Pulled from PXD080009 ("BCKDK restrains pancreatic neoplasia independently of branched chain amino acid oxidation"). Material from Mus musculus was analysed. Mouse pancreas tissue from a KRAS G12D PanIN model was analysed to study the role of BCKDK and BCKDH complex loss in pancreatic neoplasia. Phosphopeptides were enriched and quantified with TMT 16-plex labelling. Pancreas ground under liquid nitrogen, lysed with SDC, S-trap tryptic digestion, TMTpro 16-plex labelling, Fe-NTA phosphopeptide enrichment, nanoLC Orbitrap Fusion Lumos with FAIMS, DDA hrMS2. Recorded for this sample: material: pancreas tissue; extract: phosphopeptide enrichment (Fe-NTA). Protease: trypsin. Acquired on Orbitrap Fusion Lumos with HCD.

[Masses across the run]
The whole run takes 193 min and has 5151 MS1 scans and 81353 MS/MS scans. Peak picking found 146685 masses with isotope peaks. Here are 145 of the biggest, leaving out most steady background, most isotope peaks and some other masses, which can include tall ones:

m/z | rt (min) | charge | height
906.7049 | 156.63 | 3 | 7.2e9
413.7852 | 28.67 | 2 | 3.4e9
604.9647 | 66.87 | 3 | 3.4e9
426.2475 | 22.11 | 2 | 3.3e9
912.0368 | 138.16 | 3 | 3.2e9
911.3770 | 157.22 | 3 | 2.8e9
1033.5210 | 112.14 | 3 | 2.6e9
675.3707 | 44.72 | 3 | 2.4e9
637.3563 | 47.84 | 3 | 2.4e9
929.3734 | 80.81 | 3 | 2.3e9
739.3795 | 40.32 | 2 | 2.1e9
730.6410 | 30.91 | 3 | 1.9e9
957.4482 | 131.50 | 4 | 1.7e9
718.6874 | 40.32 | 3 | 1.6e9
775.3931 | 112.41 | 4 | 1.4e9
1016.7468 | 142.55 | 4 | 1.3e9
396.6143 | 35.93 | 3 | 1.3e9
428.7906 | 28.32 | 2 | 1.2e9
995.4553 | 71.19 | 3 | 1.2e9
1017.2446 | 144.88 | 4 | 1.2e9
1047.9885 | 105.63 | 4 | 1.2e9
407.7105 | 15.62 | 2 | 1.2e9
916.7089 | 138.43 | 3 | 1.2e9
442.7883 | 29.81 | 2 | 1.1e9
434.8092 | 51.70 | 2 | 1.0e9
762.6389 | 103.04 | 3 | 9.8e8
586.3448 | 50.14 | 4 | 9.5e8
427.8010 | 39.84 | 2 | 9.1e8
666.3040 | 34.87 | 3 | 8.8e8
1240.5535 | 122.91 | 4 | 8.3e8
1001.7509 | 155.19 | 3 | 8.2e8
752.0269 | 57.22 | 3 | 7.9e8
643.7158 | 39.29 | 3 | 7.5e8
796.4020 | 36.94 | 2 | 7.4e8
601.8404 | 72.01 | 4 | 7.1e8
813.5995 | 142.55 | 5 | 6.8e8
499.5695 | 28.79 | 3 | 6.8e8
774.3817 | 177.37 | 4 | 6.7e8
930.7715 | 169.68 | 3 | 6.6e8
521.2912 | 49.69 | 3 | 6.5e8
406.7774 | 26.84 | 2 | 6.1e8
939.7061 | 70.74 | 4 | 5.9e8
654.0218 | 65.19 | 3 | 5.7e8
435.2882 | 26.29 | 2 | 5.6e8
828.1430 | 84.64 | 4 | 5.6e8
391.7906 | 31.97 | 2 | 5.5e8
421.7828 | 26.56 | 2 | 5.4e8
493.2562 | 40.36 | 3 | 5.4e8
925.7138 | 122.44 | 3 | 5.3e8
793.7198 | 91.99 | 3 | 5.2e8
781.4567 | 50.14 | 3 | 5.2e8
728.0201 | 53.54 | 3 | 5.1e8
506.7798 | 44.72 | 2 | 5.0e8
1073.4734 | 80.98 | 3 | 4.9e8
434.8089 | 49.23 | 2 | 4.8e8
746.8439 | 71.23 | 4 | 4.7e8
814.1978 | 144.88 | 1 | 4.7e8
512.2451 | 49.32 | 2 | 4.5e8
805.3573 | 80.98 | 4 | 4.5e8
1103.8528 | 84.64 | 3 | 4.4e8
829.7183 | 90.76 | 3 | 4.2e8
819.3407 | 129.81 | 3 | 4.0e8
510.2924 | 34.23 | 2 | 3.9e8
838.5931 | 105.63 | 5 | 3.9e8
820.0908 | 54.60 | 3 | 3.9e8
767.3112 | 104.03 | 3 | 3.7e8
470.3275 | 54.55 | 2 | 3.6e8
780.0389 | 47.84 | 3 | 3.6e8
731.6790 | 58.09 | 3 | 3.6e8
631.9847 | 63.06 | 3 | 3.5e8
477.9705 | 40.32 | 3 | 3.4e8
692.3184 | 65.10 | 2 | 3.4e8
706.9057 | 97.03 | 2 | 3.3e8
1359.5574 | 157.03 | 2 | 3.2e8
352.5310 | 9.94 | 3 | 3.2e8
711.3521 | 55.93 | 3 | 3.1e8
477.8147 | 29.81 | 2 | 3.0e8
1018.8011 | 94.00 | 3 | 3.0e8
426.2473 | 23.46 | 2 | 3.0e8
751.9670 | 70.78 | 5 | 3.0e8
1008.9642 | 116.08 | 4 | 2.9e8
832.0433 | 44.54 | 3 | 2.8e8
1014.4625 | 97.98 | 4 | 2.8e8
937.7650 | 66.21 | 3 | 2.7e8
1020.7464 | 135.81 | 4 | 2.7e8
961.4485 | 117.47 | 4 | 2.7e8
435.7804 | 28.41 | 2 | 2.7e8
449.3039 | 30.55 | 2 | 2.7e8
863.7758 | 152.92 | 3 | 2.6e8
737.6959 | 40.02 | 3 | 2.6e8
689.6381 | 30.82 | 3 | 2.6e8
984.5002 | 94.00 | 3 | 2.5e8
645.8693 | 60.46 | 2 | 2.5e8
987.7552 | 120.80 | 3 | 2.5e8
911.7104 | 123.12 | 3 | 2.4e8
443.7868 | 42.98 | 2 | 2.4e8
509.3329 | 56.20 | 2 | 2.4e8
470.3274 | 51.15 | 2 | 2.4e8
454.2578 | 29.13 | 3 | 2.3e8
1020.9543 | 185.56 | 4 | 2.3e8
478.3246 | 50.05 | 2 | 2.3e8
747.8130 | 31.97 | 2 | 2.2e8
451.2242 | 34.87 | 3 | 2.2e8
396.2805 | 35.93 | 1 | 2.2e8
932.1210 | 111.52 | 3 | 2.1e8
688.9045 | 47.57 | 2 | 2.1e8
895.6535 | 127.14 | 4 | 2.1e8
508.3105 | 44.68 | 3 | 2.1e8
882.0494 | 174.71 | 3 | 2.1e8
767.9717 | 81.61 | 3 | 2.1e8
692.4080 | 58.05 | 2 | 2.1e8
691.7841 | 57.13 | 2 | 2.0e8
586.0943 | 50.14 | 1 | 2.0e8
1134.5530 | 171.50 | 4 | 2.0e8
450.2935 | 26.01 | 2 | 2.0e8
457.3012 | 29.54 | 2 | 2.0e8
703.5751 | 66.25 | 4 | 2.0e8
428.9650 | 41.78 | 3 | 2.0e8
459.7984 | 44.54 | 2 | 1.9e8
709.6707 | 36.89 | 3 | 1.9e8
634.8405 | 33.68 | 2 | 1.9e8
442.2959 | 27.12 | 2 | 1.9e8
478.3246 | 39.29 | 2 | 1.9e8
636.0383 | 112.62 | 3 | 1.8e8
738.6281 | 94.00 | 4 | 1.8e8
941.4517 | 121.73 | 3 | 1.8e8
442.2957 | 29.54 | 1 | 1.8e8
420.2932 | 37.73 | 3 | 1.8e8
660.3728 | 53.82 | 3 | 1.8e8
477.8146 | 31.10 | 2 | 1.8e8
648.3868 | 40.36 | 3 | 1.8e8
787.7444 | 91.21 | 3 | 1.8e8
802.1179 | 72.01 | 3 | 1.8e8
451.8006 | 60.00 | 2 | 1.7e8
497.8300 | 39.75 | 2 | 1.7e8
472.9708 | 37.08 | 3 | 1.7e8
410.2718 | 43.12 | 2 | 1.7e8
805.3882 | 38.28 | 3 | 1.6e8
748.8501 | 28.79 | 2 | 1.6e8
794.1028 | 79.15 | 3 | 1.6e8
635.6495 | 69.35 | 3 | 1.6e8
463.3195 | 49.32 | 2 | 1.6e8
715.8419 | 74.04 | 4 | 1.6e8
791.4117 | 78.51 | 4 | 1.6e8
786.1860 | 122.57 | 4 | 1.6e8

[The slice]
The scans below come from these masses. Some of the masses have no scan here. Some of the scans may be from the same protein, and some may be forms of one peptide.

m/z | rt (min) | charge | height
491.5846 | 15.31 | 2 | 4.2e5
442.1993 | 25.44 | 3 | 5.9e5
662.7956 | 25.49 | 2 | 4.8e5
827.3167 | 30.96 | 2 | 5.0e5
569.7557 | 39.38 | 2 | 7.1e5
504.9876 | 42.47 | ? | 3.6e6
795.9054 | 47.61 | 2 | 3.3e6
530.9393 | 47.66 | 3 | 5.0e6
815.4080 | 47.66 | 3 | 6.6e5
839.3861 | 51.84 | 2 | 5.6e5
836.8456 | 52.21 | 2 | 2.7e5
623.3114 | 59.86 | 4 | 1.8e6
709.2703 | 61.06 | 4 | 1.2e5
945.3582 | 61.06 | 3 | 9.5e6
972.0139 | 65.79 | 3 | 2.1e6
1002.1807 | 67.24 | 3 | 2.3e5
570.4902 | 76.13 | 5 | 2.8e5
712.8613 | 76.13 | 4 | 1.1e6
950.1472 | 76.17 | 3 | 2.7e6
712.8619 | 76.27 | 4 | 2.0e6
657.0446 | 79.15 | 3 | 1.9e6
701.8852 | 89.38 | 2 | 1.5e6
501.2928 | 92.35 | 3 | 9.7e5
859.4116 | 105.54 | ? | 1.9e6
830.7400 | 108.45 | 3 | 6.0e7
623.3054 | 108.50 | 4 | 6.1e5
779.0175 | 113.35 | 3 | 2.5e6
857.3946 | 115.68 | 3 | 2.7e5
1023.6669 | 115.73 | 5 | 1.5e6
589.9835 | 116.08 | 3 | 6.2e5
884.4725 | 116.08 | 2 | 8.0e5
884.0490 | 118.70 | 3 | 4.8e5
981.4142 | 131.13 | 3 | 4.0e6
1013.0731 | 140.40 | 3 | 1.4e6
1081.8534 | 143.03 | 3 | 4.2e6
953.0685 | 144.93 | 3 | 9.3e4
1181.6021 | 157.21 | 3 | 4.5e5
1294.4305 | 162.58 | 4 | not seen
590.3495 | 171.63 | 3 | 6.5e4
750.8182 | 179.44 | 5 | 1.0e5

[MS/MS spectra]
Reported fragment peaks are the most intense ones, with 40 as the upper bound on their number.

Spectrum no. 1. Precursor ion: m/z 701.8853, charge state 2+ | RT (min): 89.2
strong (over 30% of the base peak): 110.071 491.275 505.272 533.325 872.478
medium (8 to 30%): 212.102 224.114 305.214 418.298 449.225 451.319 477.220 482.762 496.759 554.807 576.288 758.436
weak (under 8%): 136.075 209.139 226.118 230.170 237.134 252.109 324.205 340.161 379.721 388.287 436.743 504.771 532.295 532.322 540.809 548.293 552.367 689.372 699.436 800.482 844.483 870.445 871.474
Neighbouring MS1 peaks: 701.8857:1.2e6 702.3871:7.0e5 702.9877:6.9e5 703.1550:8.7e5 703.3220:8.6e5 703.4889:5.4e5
ID: [TMTpro]-LDPQNHVLY
Match probability: 98%
Peak annotations:
y7	870.445
b1 +[TMTpro]-L	418.298
b2 +D	533.325
b4 +PQ	758.436
b5 +N	872.478
b6 2+ +H	505.272
b7 2+ +V	554.807
b6-NH3 2+	496.759
a5	844.483
HV-CO internal	209.139
NH-CO internal	224.114
PQ internal	226.118
HV internal	237.134
NH internal	252.109
PQN internal	340.161
PQNH internal	477.220
PQNHV internal	576.288
PQNHVL internal	689.372
imm H	110.071
imm Y	136.075
intact tag	305.214

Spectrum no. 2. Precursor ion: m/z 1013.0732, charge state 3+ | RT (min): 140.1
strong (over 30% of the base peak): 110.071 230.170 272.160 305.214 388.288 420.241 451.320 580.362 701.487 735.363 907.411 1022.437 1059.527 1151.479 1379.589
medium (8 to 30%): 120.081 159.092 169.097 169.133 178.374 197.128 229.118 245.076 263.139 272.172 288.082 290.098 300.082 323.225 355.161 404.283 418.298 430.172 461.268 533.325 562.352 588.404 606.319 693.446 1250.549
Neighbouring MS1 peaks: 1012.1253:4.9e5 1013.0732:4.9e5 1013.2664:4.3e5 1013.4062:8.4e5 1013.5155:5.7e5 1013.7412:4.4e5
ID: [TMTpro]-DWEGDDEVELAQVEHYAEDDS[Phospho]DS
Match probability: 85%
Could also be: [TMTpro]-DWEGDDEVELAQVEHY[Phospho]AEDDSDS - 5%
The fragments leave the site open.
Peak annotations, taking the likeliest candidate:
b1 +[TMTpro]-D	420.241
b2 +W	606.319
b3 +E	735.363
b5 +GD	907.411
b6 +D	1022.437
b7 +E	1151.479
b8 +V	1250.549
b9 +E	1379.589
y3-H3PO4	290.098
GDD internal	288.082
EHY internal	430.172
imm H	110.071
imm W	159.092
intact tag	305.214

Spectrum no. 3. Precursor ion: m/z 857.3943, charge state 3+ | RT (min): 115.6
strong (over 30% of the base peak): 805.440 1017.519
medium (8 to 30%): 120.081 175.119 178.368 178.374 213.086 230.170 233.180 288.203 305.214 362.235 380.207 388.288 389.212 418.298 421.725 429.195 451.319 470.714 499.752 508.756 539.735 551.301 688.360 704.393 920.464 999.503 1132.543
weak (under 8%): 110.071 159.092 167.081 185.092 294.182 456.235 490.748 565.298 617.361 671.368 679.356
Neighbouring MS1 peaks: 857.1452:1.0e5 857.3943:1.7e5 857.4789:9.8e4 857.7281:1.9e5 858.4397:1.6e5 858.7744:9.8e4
ID: [TMTpro]-RGS[Phospho]GDT[Phospho]SSLIDPDTSLSELR
Match probability: 80%
Could also be: [TMTpro]-RGS[Phospho]GDTSS[Phospho]LIDPDTSLSELR - 10%; [TMTpro]-RGS[Phospho]GDTS[Phospho]SLIDPDTSLSELR - 5%
The fragments leave the site open.
Peak annotations, taking the likeliest candidate:
y1 +R	175.119
y2 +L	288.203
y5 +LSE	617.361
y6 +S	704.393
y7 +T	805.440
y8 +D	920.464
y9 +P	1017.519
y10 +D	1132.543
b5 2+	429.195
y9-H2O	999.503
b3-H3PO4 2+	294.182
b5-H3PO4 2+	380.207
b6-H3PO4 2+	470.714
DP-CO internal	185.092
DP internal	213.086
intact tag	305.214

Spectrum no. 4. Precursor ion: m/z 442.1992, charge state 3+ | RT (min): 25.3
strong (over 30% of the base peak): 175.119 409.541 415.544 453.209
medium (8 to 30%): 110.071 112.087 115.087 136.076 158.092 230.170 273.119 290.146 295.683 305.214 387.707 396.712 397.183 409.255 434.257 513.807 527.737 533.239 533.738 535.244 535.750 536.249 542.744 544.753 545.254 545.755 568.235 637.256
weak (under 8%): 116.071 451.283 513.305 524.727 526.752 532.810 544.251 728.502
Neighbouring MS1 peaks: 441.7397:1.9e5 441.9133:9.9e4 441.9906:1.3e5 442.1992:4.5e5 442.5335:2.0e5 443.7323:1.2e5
ID: [TMTpro]-ERS[Phospho]DYDR
Match probability: 99%
Peak annotations:
y1 +R	175.119
y2 +D	290.146
y3 +Y	453.209
y4 +D	568.235
b1 +[TMTpro]-E	434.257
b2 2+ +R	295.683
y1-NH3	158.092
y2-NH3	273.119
y5-H3PO4	637.256
y6-H3PO4 2+	397.183
b4-H3PO4 2+	387.707
b6-H3PO4 2+	526.752
parent-H3PO4 3+	409.541
imm R-NH3	112.087
imm Y	136.076
intact tag	305.214

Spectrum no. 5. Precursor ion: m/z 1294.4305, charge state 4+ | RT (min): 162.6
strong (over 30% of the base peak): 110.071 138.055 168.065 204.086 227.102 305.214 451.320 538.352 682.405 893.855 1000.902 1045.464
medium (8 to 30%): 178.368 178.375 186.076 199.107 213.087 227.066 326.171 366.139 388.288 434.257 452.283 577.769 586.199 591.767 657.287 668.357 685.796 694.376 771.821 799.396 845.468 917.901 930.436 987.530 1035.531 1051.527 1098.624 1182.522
ID: unassigned

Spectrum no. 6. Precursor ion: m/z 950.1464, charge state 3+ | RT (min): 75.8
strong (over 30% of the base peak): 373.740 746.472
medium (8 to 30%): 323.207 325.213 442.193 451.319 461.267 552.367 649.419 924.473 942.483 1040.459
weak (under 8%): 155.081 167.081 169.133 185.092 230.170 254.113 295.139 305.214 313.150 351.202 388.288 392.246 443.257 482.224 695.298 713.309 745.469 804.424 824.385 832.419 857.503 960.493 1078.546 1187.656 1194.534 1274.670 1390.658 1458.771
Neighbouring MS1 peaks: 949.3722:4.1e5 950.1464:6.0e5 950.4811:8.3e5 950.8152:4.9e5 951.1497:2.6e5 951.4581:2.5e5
ID: [TMTpro]-SS[Phospho]PPATDPGPVPSSPSQEPPTK[TMTpro]
Match probability: 98%
Peak annotations:
y1 +K[TMTpro]	451.319
y2 +T	552.367
y3 +P	649.419
y3 2+	325.213
y4 +P	746.472
y4 2+	373.740
y8	1187.656
y11 +PSS	1458.771
b1 +[TMTpro]-S	392.246
b5	824.385
b7 +TD	1040.459
b9 +PG	1194.534
b11 +PV	1390.658
y5-H2O	857.503
b2-H3PO4	461.267
b7-H3PO4	942.483
PG internal	155.081
PS-H2O internal	167.081
PS internal	185.092
PSQ-H2O internal	295.139
PSQ internal	313.150
PGPV internal	351.202
PSQE internal	442.193
PPATD internal	482.224
intact tag	305.214

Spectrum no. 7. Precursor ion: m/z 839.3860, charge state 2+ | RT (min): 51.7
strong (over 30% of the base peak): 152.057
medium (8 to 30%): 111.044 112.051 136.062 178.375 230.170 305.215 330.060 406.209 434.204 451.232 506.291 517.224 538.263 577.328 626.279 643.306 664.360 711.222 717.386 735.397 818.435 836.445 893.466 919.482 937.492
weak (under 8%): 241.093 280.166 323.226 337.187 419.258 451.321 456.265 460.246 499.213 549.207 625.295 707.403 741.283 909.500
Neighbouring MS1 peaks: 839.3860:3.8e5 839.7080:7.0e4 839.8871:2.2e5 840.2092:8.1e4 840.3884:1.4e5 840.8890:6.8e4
ID: [TMTpro]-NSASATTPLSGNSS[Phospho]
Match probability: 40%
Could also be: [TMTpro]-NSASATTPLSGNS[Phospho]S - 30%; [TMTpro]-NSASATTPLS[Phospho]GNSS - 25%
The fragments leave the site open.
Peak annotations, taking the likeliest candidate:
y7	741.283
b1 +[TMTpro]-N	419.258
b2 +S	506.291
b3 +A	577.328
b4 +S	664.360
b5 +A	735.397
b6 +T	836.445
b7 +T	937.492
y7-H3PO4	643.306
b5-H2O	717.386
b6-H2O	818.435
b7-H2O	919.482
a5	707.403
a7	909.500
intact tag	305.215

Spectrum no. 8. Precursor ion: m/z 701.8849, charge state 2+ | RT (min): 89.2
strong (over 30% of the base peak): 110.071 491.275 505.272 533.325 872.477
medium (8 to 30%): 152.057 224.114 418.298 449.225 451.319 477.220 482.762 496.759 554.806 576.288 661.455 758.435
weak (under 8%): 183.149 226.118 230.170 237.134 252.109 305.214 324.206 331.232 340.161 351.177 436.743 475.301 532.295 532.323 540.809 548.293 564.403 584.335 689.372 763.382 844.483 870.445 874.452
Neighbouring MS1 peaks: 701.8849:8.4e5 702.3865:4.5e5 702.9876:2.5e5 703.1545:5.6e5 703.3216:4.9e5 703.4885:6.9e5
Same precursor as scan 1 and at about the same time. Recurring here: scan 1's b1, b2, b4, b5, b6 2+, b7 2+ and y7.
ID: [TMTpro]-LDPQNHVLY
Match probability: 98%
Peak annotations:
y7	870.445
b1 +[TMTpro]-L	418.298
b2 +D	533.325
b4 +PQ	758.435
b5 +N	872.477
b6 2+ +H	505.272
b7 2+ +V	554.806
b6-NH3 2+	496.759
a5	844.483
NH-CO internal	224.114
PQ internal	226.118
HV internal	237.134
NH internal	252.109
PQN internal	340.161
NHV internal	351.177
PQNH internal	477.220
PQNHV internal	576.288
PQNHVL internal	689.372
imm H	110.071
intact tag	305.214

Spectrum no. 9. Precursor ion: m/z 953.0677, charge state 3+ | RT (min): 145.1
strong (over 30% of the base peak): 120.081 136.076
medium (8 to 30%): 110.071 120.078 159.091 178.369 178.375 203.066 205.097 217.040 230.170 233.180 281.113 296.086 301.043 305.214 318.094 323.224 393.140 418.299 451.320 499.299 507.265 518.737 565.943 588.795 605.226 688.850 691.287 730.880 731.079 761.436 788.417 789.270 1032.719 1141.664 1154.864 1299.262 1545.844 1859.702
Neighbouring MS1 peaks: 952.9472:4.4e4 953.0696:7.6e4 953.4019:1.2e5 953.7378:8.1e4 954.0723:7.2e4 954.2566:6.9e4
ID: [TMTpro]-LLDDHDYGSWGNYNNPLYDDS[Phospho]
Match probability: 75%
Could also be: [TMTpro]-LLDDHDYGSWGNYNNPLY[Phospho]DDS - 5%; another sequence or form - 20%
The fragments leave the site open.
Peak annotations, taking the likeliest candidate:
y2 +DS[Phospho]	301.043
y6	789.270
b1 +[TMTpro]-L	418.299
b4 +LDD	761.436
b6 2+ +HD	507.265
b7 2+ +Y	588.795
y2-H3PO4	203.066
y3-H3PO4	318.094
y6-H3PO4	691.287
imm H	110.071
imm Y	136.076
imm W	159.091
intact tag	305.214

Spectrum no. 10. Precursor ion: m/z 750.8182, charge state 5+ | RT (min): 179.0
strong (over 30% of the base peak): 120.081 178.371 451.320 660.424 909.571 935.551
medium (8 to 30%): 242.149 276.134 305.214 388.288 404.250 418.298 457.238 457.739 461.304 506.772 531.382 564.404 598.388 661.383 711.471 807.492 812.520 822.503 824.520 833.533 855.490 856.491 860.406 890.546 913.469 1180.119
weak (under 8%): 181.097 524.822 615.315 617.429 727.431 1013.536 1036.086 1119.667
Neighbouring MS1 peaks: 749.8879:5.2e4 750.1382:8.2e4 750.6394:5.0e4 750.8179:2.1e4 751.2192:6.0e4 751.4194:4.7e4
ID: [TMTpro]-LLEFQLALK[TMTpro]DC[Carbamidomethyl]EEC[Carbamidomethyl]IQLEPTFIK[TMTpro]
Match probability: 99%
Peak annotations:
y1 +K[TMTpro]	451.320
y2 +I	564.404
y3 +F	711.471
y4 +T	812.520
y5 +P	909.571
b1 +[TMTpro]-L	418.298
b2 +L	531.382
b3 +E	660.424
b4 +F	807.492
b5 +Q	935.551
b7 +LA	1119.667
b10 2+ +LK[TMTpro]D	890.546
b9-NH3 2+	824.520
QL internal	242.149
FQ internal	276.134
ALK[TMTpro] internal	617.429
imm F	120.081
intact tag	305.214

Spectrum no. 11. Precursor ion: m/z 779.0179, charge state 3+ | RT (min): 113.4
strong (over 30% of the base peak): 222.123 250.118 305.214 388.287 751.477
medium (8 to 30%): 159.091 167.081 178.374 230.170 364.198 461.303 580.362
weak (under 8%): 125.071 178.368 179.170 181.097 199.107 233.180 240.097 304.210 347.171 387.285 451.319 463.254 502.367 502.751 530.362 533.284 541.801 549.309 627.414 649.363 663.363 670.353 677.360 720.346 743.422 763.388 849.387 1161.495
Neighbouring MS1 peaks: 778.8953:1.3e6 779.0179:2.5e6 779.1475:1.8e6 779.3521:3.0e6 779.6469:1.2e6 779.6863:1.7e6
ID: [TMTpro]-QGDDEQS[Phospho]DWFYEK[TMTpro]
Match probability: 75%
Could also be: [TMTpro]-QGDDEQSDWFY[Phospho]EK[TMTpro] - 5%; another sequence or form - 20%
The fragments leave the site open.
Peak annotations, taking the likeliest candidate:
y1 +K[TMTpro]	451.319
y2 +E	580.362
y3 +Y	743.422
b4	720.346
b5 +E	849.387
b8-H3PO4	1161.495
imm W	159.091
intact tag	305.214

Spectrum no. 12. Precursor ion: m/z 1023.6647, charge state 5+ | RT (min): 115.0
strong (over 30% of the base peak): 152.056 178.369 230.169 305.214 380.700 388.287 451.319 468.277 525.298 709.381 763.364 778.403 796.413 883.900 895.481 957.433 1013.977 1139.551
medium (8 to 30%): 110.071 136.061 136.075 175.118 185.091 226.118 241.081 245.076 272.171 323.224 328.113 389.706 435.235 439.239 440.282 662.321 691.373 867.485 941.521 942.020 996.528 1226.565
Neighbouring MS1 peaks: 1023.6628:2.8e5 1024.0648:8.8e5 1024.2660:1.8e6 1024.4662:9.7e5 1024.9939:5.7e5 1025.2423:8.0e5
ID: no confident match

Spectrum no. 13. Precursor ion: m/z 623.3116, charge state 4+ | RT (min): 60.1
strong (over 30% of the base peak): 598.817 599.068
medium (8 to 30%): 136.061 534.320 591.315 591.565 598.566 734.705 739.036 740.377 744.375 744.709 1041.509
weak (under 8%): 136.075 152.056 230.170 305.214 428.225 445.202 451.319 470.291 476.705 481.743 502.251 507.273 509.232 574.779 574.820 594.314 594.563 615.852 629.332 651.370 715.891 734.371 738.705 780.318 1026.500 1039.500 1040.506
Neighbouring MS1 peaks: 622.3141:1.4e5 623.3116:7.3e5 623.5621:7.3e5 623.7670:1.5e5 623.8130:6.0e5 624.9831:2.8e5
ID: [TMTpro]-SDK[TMTpro]QYAENYTRPS[Phospho]SR
Match probability: 55%
Could also be: [TMTpro]-SDK[TMTpro]QYAENYTRPSS[Phospho]R - 35%; [TMTpro]-SDK[TMTpro]QYAENYT[Phospho]RPSSR - 5%
The fragments leave the site open.
Peak annotations, taking the likeliest candidate:
b2 +[TMTpro]-SD	507.273
b3 2+ +K[TMTpro]	470.291
b4 2+ +Q	534.320
b5 2+ +Y	615.852
b6 2+ +A	651.370
b7 2+ +E	715.891
y4-H3PO4	428.225
y8-H3PO4 2+	481.743
parent-H3PO4 4+	598.817
imm Y	136.075
intact tag	305.214
parent-H3PO4 4+ iso1	599.068

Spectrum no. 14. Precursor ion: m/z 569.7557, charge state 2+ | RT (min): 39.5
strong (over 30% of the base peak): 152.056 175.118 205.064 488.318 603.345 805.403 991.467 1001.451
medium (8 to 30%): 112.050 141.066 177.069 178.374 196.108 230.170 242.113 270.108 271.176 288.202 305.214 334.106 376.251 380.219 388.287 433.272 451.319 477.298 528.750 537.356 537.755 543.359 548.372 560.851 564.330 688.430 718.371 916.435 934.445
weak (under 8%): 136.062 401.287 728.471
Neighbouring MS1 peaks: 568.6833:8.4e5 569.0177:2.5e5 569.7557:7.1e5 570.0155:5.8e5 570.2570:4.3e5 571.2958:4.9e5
ID: none found

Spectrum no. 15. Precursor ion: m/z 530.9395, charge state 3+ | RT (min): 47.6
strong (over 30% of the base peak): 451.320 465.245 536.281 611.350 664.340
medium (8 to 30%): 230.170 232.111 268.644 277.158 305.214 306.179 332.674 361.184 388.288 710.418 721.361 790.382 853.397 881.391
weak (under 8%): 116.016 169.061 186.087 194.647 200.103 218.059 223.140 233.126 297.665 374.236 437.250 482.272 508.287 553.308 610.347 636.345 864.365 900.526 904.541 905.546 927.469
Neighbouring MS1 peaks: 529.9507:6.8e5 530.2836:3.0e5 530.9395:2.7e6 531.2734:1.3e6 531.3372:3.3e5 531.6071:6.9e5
ID: [TMTpro]-C[Carbamidomethyl]AQGC[Carbamidomethyl]VC[Carbamidomethyl]K[TMTpro]
Match probability: 99%
Peak annotations:
y1 +K[TMTpro]	451.320
y2 +C[Carbamidomethyl]	611.350
y2 2+	306.179
y3 +V	710.418
y5 +GC[Carbamidomethyl]	927.469
b1 +[TMTpro]-C[Carbamidomethyl]	465.245
b2 +A	536.281
b3 +Q	664.340
b4 +G	721.361
b5 +C[Carbamidomethyl]	881.391
y2-NH3 2+	297.665
b5-NH3	864.365
a1	437.250
a2	508.287
a3	636.345
a5	853.397
QG internal	186.087
AQ internal	200.103
GC[Carbamidomethyl] internal	218.059
intact tag	305.214

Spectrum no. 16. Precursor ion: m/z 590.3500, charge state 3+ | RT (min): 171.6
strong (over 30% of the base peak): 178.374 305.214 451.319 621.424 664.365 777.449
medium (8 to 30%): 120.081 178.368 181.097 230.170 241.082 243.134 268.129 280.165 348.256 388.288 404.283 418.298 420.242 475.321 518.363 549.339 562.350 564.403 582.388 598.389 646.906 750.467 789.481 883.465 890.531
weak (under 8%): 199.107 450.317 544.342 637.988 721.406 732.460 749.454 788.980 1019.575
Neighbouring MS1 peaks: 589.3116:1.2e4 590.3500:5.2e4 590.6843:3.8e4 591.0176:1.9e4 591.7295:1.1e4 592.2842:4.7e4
ID: [TMTpro]-LMDLLEEGLK[TMTpro]
Match probability: 99%
Peak annotations:
y1 +K[TMTpro]	451.319
y2 +L	564.403
y3 +G	621.424
y4 +E	750.467
b1 +[TMTpro]-L	418.298
b2 +M	549.339
b3 +D	664.365
b4 +L	777.449
b5 +L	890.531
b6 +E	1019.575
y4-H2O	732.460
y7-H2O 2+	544.342
a4	749.454
LE internal	243.134
intact tag	305.214

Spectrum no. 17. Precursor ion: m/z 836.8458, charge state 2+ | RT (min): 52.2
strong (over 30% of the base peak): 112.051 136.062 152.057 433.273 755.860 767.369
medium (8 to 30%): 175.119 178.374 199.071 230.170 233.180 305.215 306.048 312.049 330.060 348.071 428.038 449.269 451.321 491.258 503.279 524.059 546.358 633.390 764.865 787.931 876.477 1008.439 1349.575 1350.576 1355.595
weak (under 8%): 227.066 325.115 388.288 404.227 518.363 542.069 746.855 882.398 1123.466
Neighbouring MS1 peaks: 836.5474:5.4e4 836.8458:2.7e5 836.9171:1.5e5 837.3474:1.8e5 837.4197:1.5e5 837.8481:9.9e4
ID: [TMTpro]-M[Oxidation]DGS[Phospho]DFESTGAR
Match probability: 90%
Peak annotations:
y1 +R	175.119
y4 +TGA	404.227
y5 +S	491.258
y7 +FE	767.369
y8 +D	882.398
y10-H3PO4	1008.439
y11-H3PO4	1123.466
b2-CH4SO	503.279
intact tag	305.215

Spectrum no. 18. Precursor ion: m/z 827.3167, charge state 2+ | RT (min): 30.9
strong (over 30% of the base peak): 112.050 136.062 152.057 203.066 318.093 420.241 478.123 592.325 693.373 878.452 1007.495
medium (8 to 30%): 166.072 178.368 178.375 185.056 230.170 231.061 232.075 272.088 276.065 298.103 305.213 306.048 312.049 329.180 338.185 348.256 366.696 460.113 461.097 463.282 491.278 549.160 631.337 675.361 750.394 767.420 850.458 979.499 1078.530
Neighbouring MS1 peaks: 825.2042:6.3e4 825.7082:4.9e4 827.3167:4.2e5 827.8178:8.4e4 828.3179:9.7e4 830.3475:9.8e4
ID: [TMTpro]-DATTGQEAC[Carbamidomethyl]DS[Phospho]D
Match probability: 99%
Peak annotations:
b1 +[TMTpro]-D	420.241
b2 +A	491.278
b3 +T	592.325
b4 +T	693.373
b5 +G	750.394
b6 +Q	878.452
b7 +E	1007.495
b8 +A	1078.530
y2-H3PO4	203.066
y3-H3PO4	318.093
y4-H3PO4	478.123
y5-H3PO4	549.160
b4-H2O	675.361
a2	463.282
a6	850.458
a7	979.499
AC[Carbamidomethyl] internal	232.075
C[Carbamidomethyl]D internal	276.065
intact tag	305.213

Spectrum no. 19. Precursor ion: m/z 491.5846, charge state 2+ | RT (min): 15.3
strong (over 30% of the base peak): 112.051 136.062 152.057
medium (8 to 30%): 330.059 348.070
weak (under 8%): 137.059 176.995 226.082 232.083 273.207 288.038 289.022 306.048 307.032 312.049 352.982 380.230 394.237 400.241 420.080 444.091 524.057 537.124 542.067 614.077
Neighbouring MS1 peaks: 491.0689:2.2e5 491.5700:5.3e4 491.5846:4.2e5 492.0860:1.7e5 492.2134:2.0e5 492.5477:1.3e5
ID: unknown

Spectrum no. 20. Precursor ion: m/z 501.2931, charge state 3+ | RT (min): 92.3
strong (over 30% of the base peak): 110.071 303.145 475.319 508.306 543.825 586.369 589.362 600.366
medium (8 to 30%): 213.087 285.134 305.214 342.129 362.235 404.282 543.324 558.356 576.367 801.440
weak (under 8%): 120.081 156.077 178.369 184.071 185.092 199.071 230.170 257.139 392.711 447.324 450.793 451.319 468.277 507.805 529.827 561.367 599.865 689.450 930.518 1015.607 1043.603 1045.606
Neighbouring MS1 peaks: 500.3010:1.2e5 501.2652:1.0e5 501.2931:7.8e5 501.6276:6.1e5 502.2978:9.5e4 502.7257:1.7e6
ID: [TMTpro]-YK[TMTpro]DAIHF
Match probability: 95%
Peak annotations:
y2 +HF	303.145
b1 +[TMTpro]-Y	468.277
b2 2+ +K[TMTpro]	450.793
b3 +D	1015.607
b3 2+	508.306
b4 2+ +A	543.825
b5 2+ +I	600.366
y2-H2O	285.134
imm H	110.071
imm F	120.081
intact tag	305.214

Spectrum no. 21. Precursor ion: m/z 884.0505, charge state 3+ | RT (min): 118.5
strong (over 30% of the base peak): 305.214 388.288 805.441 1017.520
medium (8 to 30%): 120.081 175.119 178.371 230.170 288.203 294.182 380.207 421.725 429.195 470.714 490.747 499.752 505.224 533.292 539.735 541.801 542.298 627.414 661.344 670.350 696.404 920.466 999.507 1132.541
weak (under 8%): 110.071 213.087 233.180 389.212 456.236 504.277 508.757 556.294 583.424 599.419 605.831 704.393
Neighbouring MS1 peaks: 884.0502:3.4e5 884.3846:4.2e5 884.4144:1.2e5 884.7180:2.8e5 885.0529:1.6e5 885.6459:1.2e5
ID: [TMTpro]-RGS[Phospho]GDT[Phospho]SS[Phospho]LIDPDTSLSELR
Match probability: 55%
Could also be: [TMTpro]-RGS[Phospho]GDT[Phospho]S[Phospho]SLIDPDTSLSELR - 40%; [TMTpro]-RGS[Phospho]GDTS[Phospho]S[Phospho]LIDPDTSLSELR - 5%
The fragments leave the site open.
Peak annotations, taking the likeliest candidate:
y1 +R	175.119
y2 +L	288.203
y4 +SE	504.277
y6 +SL	704.393
y7 +T	805.441
y8 +D	920.466
y9 +P	1017.520
y10 +D	1132.541
b5 2+	429.195
y9-H2O	999.507
b3-H3PO4 2+	294.182
b5-H3PO4 2+	380.207
b6-H3PO4 2+	470.714
DP internal	213.087
intact tag	305.214

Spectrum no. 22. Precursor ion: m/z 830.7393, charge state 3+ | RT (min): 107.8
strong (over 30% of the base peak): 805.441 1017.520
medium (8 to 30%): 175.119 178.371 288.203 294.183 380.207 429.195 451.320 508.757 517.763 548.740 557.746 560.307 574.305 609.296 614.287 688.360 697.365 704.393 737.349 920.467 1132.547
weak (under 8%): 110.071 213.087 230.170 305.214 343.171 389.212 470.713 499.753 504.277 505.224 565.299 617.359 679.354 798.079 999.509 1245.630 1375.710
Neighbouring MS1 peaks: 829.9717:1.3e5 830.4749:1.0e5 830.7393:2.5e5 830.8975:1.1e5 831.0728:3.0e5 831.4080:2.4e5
ID: [TMTpro]-RGS[Phospho]GDTSSLIDPDTSLSELR
Match probability: 98%
Peak annotations:
y1 +R	175.119
y2 +L	288.203
y4 +SE	504.277
y5 +L	617.359
y6 +S	704.393
y7 +T	805.441
y8 +D	920.467
y9 +P	1017.520
y10 +D	1132.547
y11 +I	1245.630
b3 2+ +[TMTpro]-RGS[Phospho]	343.171
b5 2+ +GD	429.195
b11 2+	737.349
y9-H2O	999.509
b3-H3PO4 2+	294.183
b5-H3PO4 2+	380.207
b6-H2O 2+	470.713
b8-H3PO4 2+	517.763
b8-H2O 2+	557.746
b9-H3PO4 2+	574.305
b9-H2O 2+	614.287
b11-H3PO4	1375.710
b11-H3PO4 2+	688.360
parent-H3PO4 3+	798.079
DP internal	213.087
intact tag	305.214

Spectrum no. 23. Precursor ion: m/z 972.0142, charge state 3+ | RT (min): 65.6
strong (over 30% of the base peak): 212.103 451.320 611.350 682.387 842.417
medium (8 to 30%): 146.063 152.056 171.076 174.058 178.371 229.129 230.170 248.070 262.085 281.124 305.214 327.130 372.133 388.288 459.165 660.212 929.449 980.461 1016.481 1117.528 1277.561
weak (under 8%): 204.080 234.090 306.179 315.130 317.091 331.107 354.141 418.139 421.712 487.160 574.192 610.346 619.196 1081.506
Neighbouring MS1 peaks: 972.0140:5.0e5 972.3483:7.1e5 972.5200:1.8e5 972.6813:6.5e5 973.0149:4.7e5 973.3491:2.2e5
ID: [Acetyl]-MDPNC[Carbamidomethyl]SC[Carbamidomethyl]STGGS[Phospho]C[Carbamidomethyl]TC[Carbamidomethyl]TSSC[Carbamidomethyl]AC[Carbamidomethyl]K[TMTpro]
Match probability: 25%
Could also be: [Acetyl]-MDPNC[Carbamidomethyl]SC[Carbamidomethyl]S[Phospho]TGGSC[Carbamidomethyl]TC[Carbamidomethyl]TSSC[Carbamidomethyl]AC[Carbamidomethyl]K[TMTpro] - 25%; [Acetyl]-MDPNC[Carbamidomethyl]S[Phospho]C[Carbamidomethyl]STGGSC[Carbamidomethyl]TC[Carbamidomethyl]TSSC[Carbamidomethyl]AC[Carbamidomethyl]K[TMTpro] - 25%; [Acetyl]-MDPNC[Carbamidomethyl]SC[Carbamidomethyl]ST[Phospho]GGSC[Carbamidomethyl]TC[Carbamidomethyl]TSSC[Carbamidomethyl]AC[Carbamidomethyl]K[TMTpro] - 10%; another sequence or form - 15%
The fragments leave the site open.
Peak annotations, taking the likeliest candidate:
y1 +K[TMTpro]	451.320
y2 +C[Carbamidomethyl]	611.350
y2 2+	306.179
y3 +A	682.387
y4 +C[Carbamidomethyl]	842.417
y4 2+	421.712
y5 +S	929.449
y6 +S	1016.481
y7 +T	1117.528
y8 +C[Carbamidomethyl]	1277.561
b1 +[Acetyl]-M	174.058
b5	660.212
a1	146.063
PN internal	212.103
C[Carbamidomethyl]T-CO internal	234.090
C[Carbamidomethyl]S internal	248.070
C[Carbamidomethyl]T internal	262.085
DPN internal	327.130
PNC[Carbamidomethyl] internal	372.133
PNC[Carbamidomethyl]S internal	459.165
DPNC[Carbamidomethyl] internal	487.160
PNC[Carbamidomethyl]SC[Carbamidomethyl] internal	619.196
intact tag	305.214

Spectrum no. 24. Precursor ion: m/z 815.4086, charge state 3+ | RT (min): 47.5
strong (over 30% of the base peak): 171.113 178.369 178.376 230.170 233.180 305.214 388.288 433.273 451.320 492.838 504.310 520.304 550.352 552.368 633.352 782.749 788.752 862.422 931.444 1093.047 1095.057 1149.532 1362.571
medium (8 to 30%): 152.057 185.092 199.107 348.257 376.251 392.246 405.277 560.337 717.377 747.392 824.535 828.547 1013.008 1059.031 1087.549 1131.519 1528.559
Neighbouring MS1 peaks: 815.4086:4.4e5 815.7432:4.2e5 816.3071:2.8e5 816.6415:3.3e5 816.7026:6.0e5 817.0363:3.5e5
ID: [TMTpro]-QAENDS[Phospho]SNDDK[TMTpro]TK[TMTpro]
Match probability: 70%
Could also be: [TMTpro]-QAENDSS[Phospho]NDDK[TMTpro]TK[TMTpro] - 25%
The fragments leave the site open.
Peak annotations, taking the likeliest candidate:
y1 +K[TMTpro]	451.320
y2 +T	552.368
y3 2+ +K[TMTpro]	492.838
y4 2+ +D	550.352
b1 +[TMTpro]-Q	433.273
b2 +A	504.310
b3 +E	633.352
b4 +N	747.392
b5 +D	862.422
b6-H3PO4	931.444
b10-H3PO4	1362.571
a1	405.277
parent-H3PO4 3+	782.749
intact tag	305.214

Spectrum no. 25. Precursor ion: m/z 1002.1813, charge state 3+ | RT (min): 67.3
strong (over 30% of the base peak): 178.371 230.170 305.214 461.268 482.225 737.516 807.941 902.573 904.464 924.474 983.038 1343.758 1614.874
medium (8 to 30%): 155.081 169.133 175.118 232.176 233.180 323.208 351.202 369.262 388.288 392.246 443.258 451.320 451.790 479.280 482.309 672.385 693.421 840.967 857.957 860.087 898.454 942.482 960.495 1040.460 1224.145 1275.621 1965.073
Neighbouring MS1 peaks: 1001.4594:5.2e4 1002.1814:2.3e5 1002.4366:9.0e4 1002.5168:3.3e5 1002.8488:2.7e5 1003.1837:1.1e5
Compared with scan 6, the neutral mass is about 156.10 Da heavier. Shared peaks include that scan's b1 and b7. Shifted by that mass, divided by the ion's charge: that scan's y4 to 902.573 (y5 here), y4 2+ to 451.790 (y5 2+ here), y8 to 1343.758 (y9 here), y11 to 1614.874 (y12 here).
ID: [TMTpro]-SS[Phospho]PPATDPGPVPSSPSQEPPTK[TMTpro]R
Match probability: 60%
Could also be: [TMTpro]-SSPPAT[Phospho]DPGPVPSSPSQEPPTK[TMTpro]R - 25%
The fragments leave the site open.
Peak annotations, taking the likeliest candidate:
y1 +R	175.118
y5	902.573
y5 2+	451.790
y9	1343.758
y9 2+	672.385
y12 +PSS	1614.874
y12 2+	807.941
y16	1965.073
y16 2+	983.038
b1 +[TMTpro]-S	392.246
b7	1040.460
b2-H3PO4	461.268
b7-H3PO4	942.482
PG internal	155.081
PGPV internal	351.202
PPATD internal	482.225
intact tag	305.214

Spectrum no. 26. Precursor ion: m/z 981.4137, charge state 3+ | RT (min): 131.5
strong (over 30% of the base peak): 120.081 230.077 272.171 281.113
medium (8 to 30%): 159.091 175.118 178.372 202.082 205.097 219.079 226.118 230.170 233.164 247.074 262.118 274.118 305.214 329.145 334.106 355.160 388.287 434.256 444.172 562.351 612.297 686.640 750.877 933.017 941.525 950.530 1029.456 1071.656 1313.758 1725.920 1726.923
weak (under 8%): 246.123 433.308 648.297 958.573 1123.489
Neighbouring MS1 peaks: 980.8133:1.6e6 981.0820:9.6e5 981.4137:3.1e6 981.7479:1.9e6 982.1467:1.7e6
ID: unidentified

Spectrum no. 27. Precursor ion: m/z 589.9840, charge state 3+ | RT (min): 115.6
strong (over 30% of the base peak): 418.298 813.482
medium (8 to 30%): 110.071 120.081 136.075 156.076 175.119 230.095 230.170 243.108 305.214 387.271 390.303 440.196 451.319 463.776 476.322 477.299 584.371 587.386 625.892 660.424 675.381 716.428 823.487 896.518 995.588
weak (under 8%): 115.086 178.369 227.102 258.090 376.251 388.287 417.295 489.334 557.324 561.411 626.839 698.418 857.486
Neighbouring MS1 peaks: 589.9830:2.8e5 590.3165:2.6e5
ID: [TMTpro]-IPC[Carbamidomethyl]VT[Phospho]PETVVIR
Match probability: 99%
Peak annotations:
y1 +R	175.119
y3 +VI	387.271
y5 +TV	587.386
y6 +E	716.428
y7 +P	813.482
b1 +[TMTpro]-I	418.298
b3 +PC[Carbamidomethyl]	675.381
y6-H2O	698.418
y8-H3PO4	896.518
y9-H3PO4	995.588
y11-H3PO4 2+	626.839
b5-H3PO4	857.486
a1	390.303
parent-H3PO4 3+	557.324
PE internal	227.102
PC[Carbamidomethyl]-CO internal	230.095
PC[Carbamidomethyl] internal	258.090
intact tag	305.214

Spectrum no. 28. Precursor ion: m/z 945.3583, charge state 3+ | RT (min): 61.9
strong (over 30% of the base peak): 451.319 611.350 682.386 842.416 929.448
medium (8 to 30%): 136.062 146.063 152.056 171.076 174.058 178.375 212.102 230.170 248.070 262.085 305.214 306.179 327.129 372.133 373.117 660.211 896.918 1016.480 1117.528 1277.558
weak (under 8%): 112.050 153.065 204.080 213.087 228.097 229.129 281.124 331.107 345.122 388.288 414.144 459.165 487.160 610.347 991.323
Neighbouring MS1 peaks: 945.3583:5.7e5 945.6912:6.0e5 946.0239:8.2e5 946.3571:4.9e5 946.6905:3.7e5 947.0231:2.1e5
ID: [Acetyl]-MDPNC[Carbamidomethyl]SC[Carbamidomethyl]STGGSC[Carbamidomethyl]TC[Carbamidomethyl]TSSC[Carbamidomethyl]AC[Carbamidomethyl]K[TMTpro]
Match probability: 90%
Peak annotations:
y1 +K[TMTpro]	451.319
y2 +C[Carbamidomethyl]	611.350
y2 2+	306.179
y3 +A	682.386
y4 +C[Carbamidomethyl]	842.416
y5 +S	929.448
y6 +S	1016.480
y7 +T	1117.528
y8 +C[Carbamidomethyl]	1277.558
b1 +[Acetyl]-M	174.058
b5	660.211
a1	146.063
PN internal	212.102
DP internal	213.087
C[Carbamidomethyl]S internal	248.070
C[Carbamidomethyl]T internal	262.085
DPN internal	327.129
PNC[Carbamidomethyl] internal	372.133
PNC[Carbamidomethyl]S internal	459.165
DPNC[Carbamidomethyl] internal	487.160
intact tag	305.214

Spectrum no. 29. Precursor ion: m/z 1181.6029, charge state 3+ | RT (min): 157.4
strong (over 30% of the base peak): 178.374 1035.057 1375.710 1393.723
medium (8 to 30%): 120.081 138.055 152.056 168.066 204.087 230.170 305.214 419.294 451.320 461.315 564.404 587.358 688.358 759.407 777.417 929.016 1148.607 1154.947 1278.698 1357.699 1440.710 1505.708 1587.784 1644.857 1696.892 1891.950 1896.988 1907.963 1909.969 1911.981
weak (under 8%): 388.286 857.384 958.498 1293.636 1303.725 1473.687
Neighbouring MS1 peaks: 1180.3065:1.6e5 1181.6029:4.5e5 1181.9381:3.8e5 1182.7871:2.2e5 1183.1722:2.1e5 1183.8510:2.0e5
ID: [TMTpro]-RGS[Phospho]GDTSSLIDPDTSLSELRDIYDLK[TMTpro] picked at isotope +1
Match probability: 85%
Could also be: another sequence or form - 15%
Peak annotations:
y1 +K[TMTpro]	451.320
y2 +L	564.404
y13 2+	929.016
y15 2+ +PD	1035.057
b1 +[TMTpro]-R	461.315
b5	857.384
b11	1473.687
b3-H3PO4	587.358
b5-H3PO4	759.407
b11-H3PO4	1375.710
b11-H3PO4 2+	688.358
b13-H3PO4	1587.784
b24-H3PO4 2+	1440.710
parent-H3PO4 3+	1148.607
intact tag	305.214

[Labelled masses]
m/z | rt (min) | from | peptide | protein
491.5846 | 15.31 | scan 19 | unknown | -
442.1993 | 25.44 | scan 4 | [TMTpro]-ERS[Phospho]DYDR | Srrt
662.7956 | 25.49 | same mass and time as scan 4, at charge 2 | [TMTpro]-ERS[Phospho]DYDR | Srrt
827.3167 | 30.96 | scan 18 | [TMTpro]-DATTGQEAC[Carbamidomethyl]DS[Phospho]D | Ccdc12
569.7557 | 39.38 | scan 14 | unknown | -
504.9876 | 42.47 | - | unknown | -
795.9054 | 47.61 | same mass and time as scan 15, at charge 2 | [TMTpro]-C[Carbamidomethyl]AQGC[Carbamidomethyl]VC[Carbamidomethyl]K[TMTpro] | Mt1
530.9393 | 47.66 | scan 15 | [TMTpro]-C[Carbamidomethyl]AQGC[Carbamidomethyl]VC[Carbamidomethyl]K[TMTpro] | Mt1
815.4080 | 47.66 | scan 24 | [TMTpro]-QAENDS[Phospho]SNDDK[TMTpro]TK[TMTpro] (site uncertain) | Srrt
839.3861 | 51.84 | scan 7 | [TMTpro]-NSASATTPLSGNSS[Phospho] (site uncertain) | Lrrfip2
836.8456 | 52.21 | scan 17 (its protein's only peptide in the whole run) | [TMTpro]-M[Oxidation]DGS[Phospho]DFESTGAR | Ing5 (rests on one peptide)
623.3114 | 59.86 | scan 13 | [TMTpro]-SDK[TMTpro]QYAENYTRPS[Phospho]SR (site uncertain) | Lrrfip2
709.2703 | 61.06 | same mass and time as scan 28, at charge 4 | [Acetyl]-MDPNC[Carbamidomethyl]SC[Carbamidomethyl]STGGSC[Carbamidomethyl]TC[Carbamidomethyl]TSSC[Carbamidomethyl]AC[Carbamidomethyl]K[TMTpro] | Mt1
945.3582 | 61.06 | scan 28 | [Acetyl]-MDPNC[Carbamidomethyl]SC[Carbamidomethyl]STGGSC[Carbamidomethyl]TC[Carbamidomethyl]TSSC[Carbamidomethyl]AC[Carbamidomethyl]K[TMTpro] | Mt1
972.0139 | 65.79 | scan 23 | [Acetyl]-MDPNC[Carbamidomethyl]SC[Carbamidomethyl]STGGS[Phospho]C[Carbamidomethyl]TC[Carbamidomethyl]TSSC[Carbamidomethyl]AC[Carbamidomethyl]K[TMTpro] (site uncertain) | Mt1
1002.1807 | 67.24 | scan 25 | [TMTpro]-SS[Phospho]PPATDPGPVPSSPSQEPPTK[TMTpro]R (site uncertain) | Ubxn1
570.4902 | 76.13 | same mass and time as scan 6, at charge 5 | [TMTpro]-SS[Phospho]PPATDPGPVPSSPSQEPPTK[TMTpro] | Ubxn1
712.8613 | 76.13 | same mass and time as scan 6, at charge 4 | [TMTpro]-SS[Phospho]PPATDPGPVPSSPSQEPPTK[TMTpro] | Ubxn1
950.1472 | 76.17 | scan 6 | [TMTpro]-SS[Phospho]PPATDPGPVPSSPSQEPPTK[TMTpro] | Ubxn1
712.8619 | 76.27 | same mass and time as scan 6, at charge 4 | [TMTpro]-SS[Phospho]PPATDPGPVPSSPSQEPPTK[TMTpro] | Ubxn1
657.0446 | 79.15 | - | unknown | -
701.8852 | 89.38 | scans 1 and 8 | [TMTpro]-LDPQNHVLY | Stip1
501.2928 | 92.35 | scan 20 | [TMTpro]-YK[TMTpro]DAIHF | Stip1
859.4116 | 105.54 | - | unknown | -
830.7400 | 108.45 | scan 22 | [TMTpro]-RGS[Phospho]GDTSSLIDPDTSLSELR | Lrrfip2
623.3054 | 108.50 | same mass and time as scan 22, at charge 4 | [TMTpro]-RGS[Phospho]GDTSSLIDPDTSLSELR | Lrrfip2
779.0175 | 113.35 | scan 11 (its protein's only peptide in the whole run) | [TMTpro]-QGDDEQS[Phospho]DWFYEK[TMTpro] (uncertain) | Gpatch2, if the peptide is right (rests on one peptide)
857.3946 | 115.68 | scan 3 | [TMTpro]-RGS[Phospho]GDT[Phospho]SSLIDPDTSLSELR (site uncertain) | Lrrfip2
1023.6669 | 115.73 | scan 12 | unknown | -
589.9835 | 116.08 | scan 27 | [TMTpro]-IPC[Carbamidomethyl]VT[Phospho]PETVVIR | Ank1
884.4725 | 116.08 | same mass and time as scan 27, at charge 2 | [TMTpro]-IPC[Carbamidomethyl]VT[Phospho]PETVVIR | Ank1
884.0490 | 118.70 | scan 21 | [TMTpro]-RGS[Phospho]GDT[Phospho]SS[Phospho]LIDPDTSLSELR (site uncertain) | Lrrfip2
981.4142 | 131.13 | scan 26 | unknown | -
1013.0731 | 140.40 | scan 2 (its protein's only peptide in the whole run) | [TMTpro]-DWEGDDEVELAQVEHYAEDDS[Phospho]DS (site uncertain) | Ptges3l (rests on one peptide)
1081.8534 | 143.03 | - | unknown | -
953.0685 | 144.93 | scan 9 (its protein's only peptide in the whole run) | [TMTpro]-LLDDHDYGSWGNYNNPLYDDS[Phospho] (site uncertain) | Parm1 (rests on one peptide)
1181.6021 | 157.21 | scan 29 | [TMTpro]-RGS[Phospho]GDTSSLIDPDTSLSELRDIYDLK[TMTpro] picked at isotope +1 | Lrrfip2
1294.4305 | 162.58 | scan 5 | unknown | -
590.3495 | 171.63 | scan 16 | [TMTpro]-LMDLLEEGLK[TMTpro] | Rars1
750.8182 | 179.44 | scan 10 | [TMTpro]-LLEFQLALK[TMTpro]DC[Carbamidomethyl]EEC[Carbamidomethyl]IQLEPTFIK[TMTpro] | Stip1

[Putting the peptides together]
- Scans 1, 8, 10 and 20: 3 peptides of Stress-induced-phosphoprotein 1 (Stip1, Q60864). These scans cover residues 33-41, 316-322 and 407-429 of its 543 residues.
- Scans 3, 7, 13, 21, 22 and 29: 4 peptides of Leucine-rich repeat flightless-interacting protein 2 (Lrrfip2, A0A668KLE1). These scans cover residues 297-325 and 327-352 of its 722 residues.
- Scans 4 and 24: 2 peptides of Serrate RNA effector molecule homolog (Srrt, Q99MR6). These scans cover residues 19-25 and 314-326 of its 875 residues.
- Scans 6 and 25: 2 peptides of UBX domain-containing protein 1 (Ubxn1, Q922Y1). These scans cover residues 187-209 of its 297 residues.
- Scans 15, 23 and 28: 2 peptides of Metallothionein-1 (Mt1, P02802). These scans cover residues 1-22 and 44-51 of its 61 residues.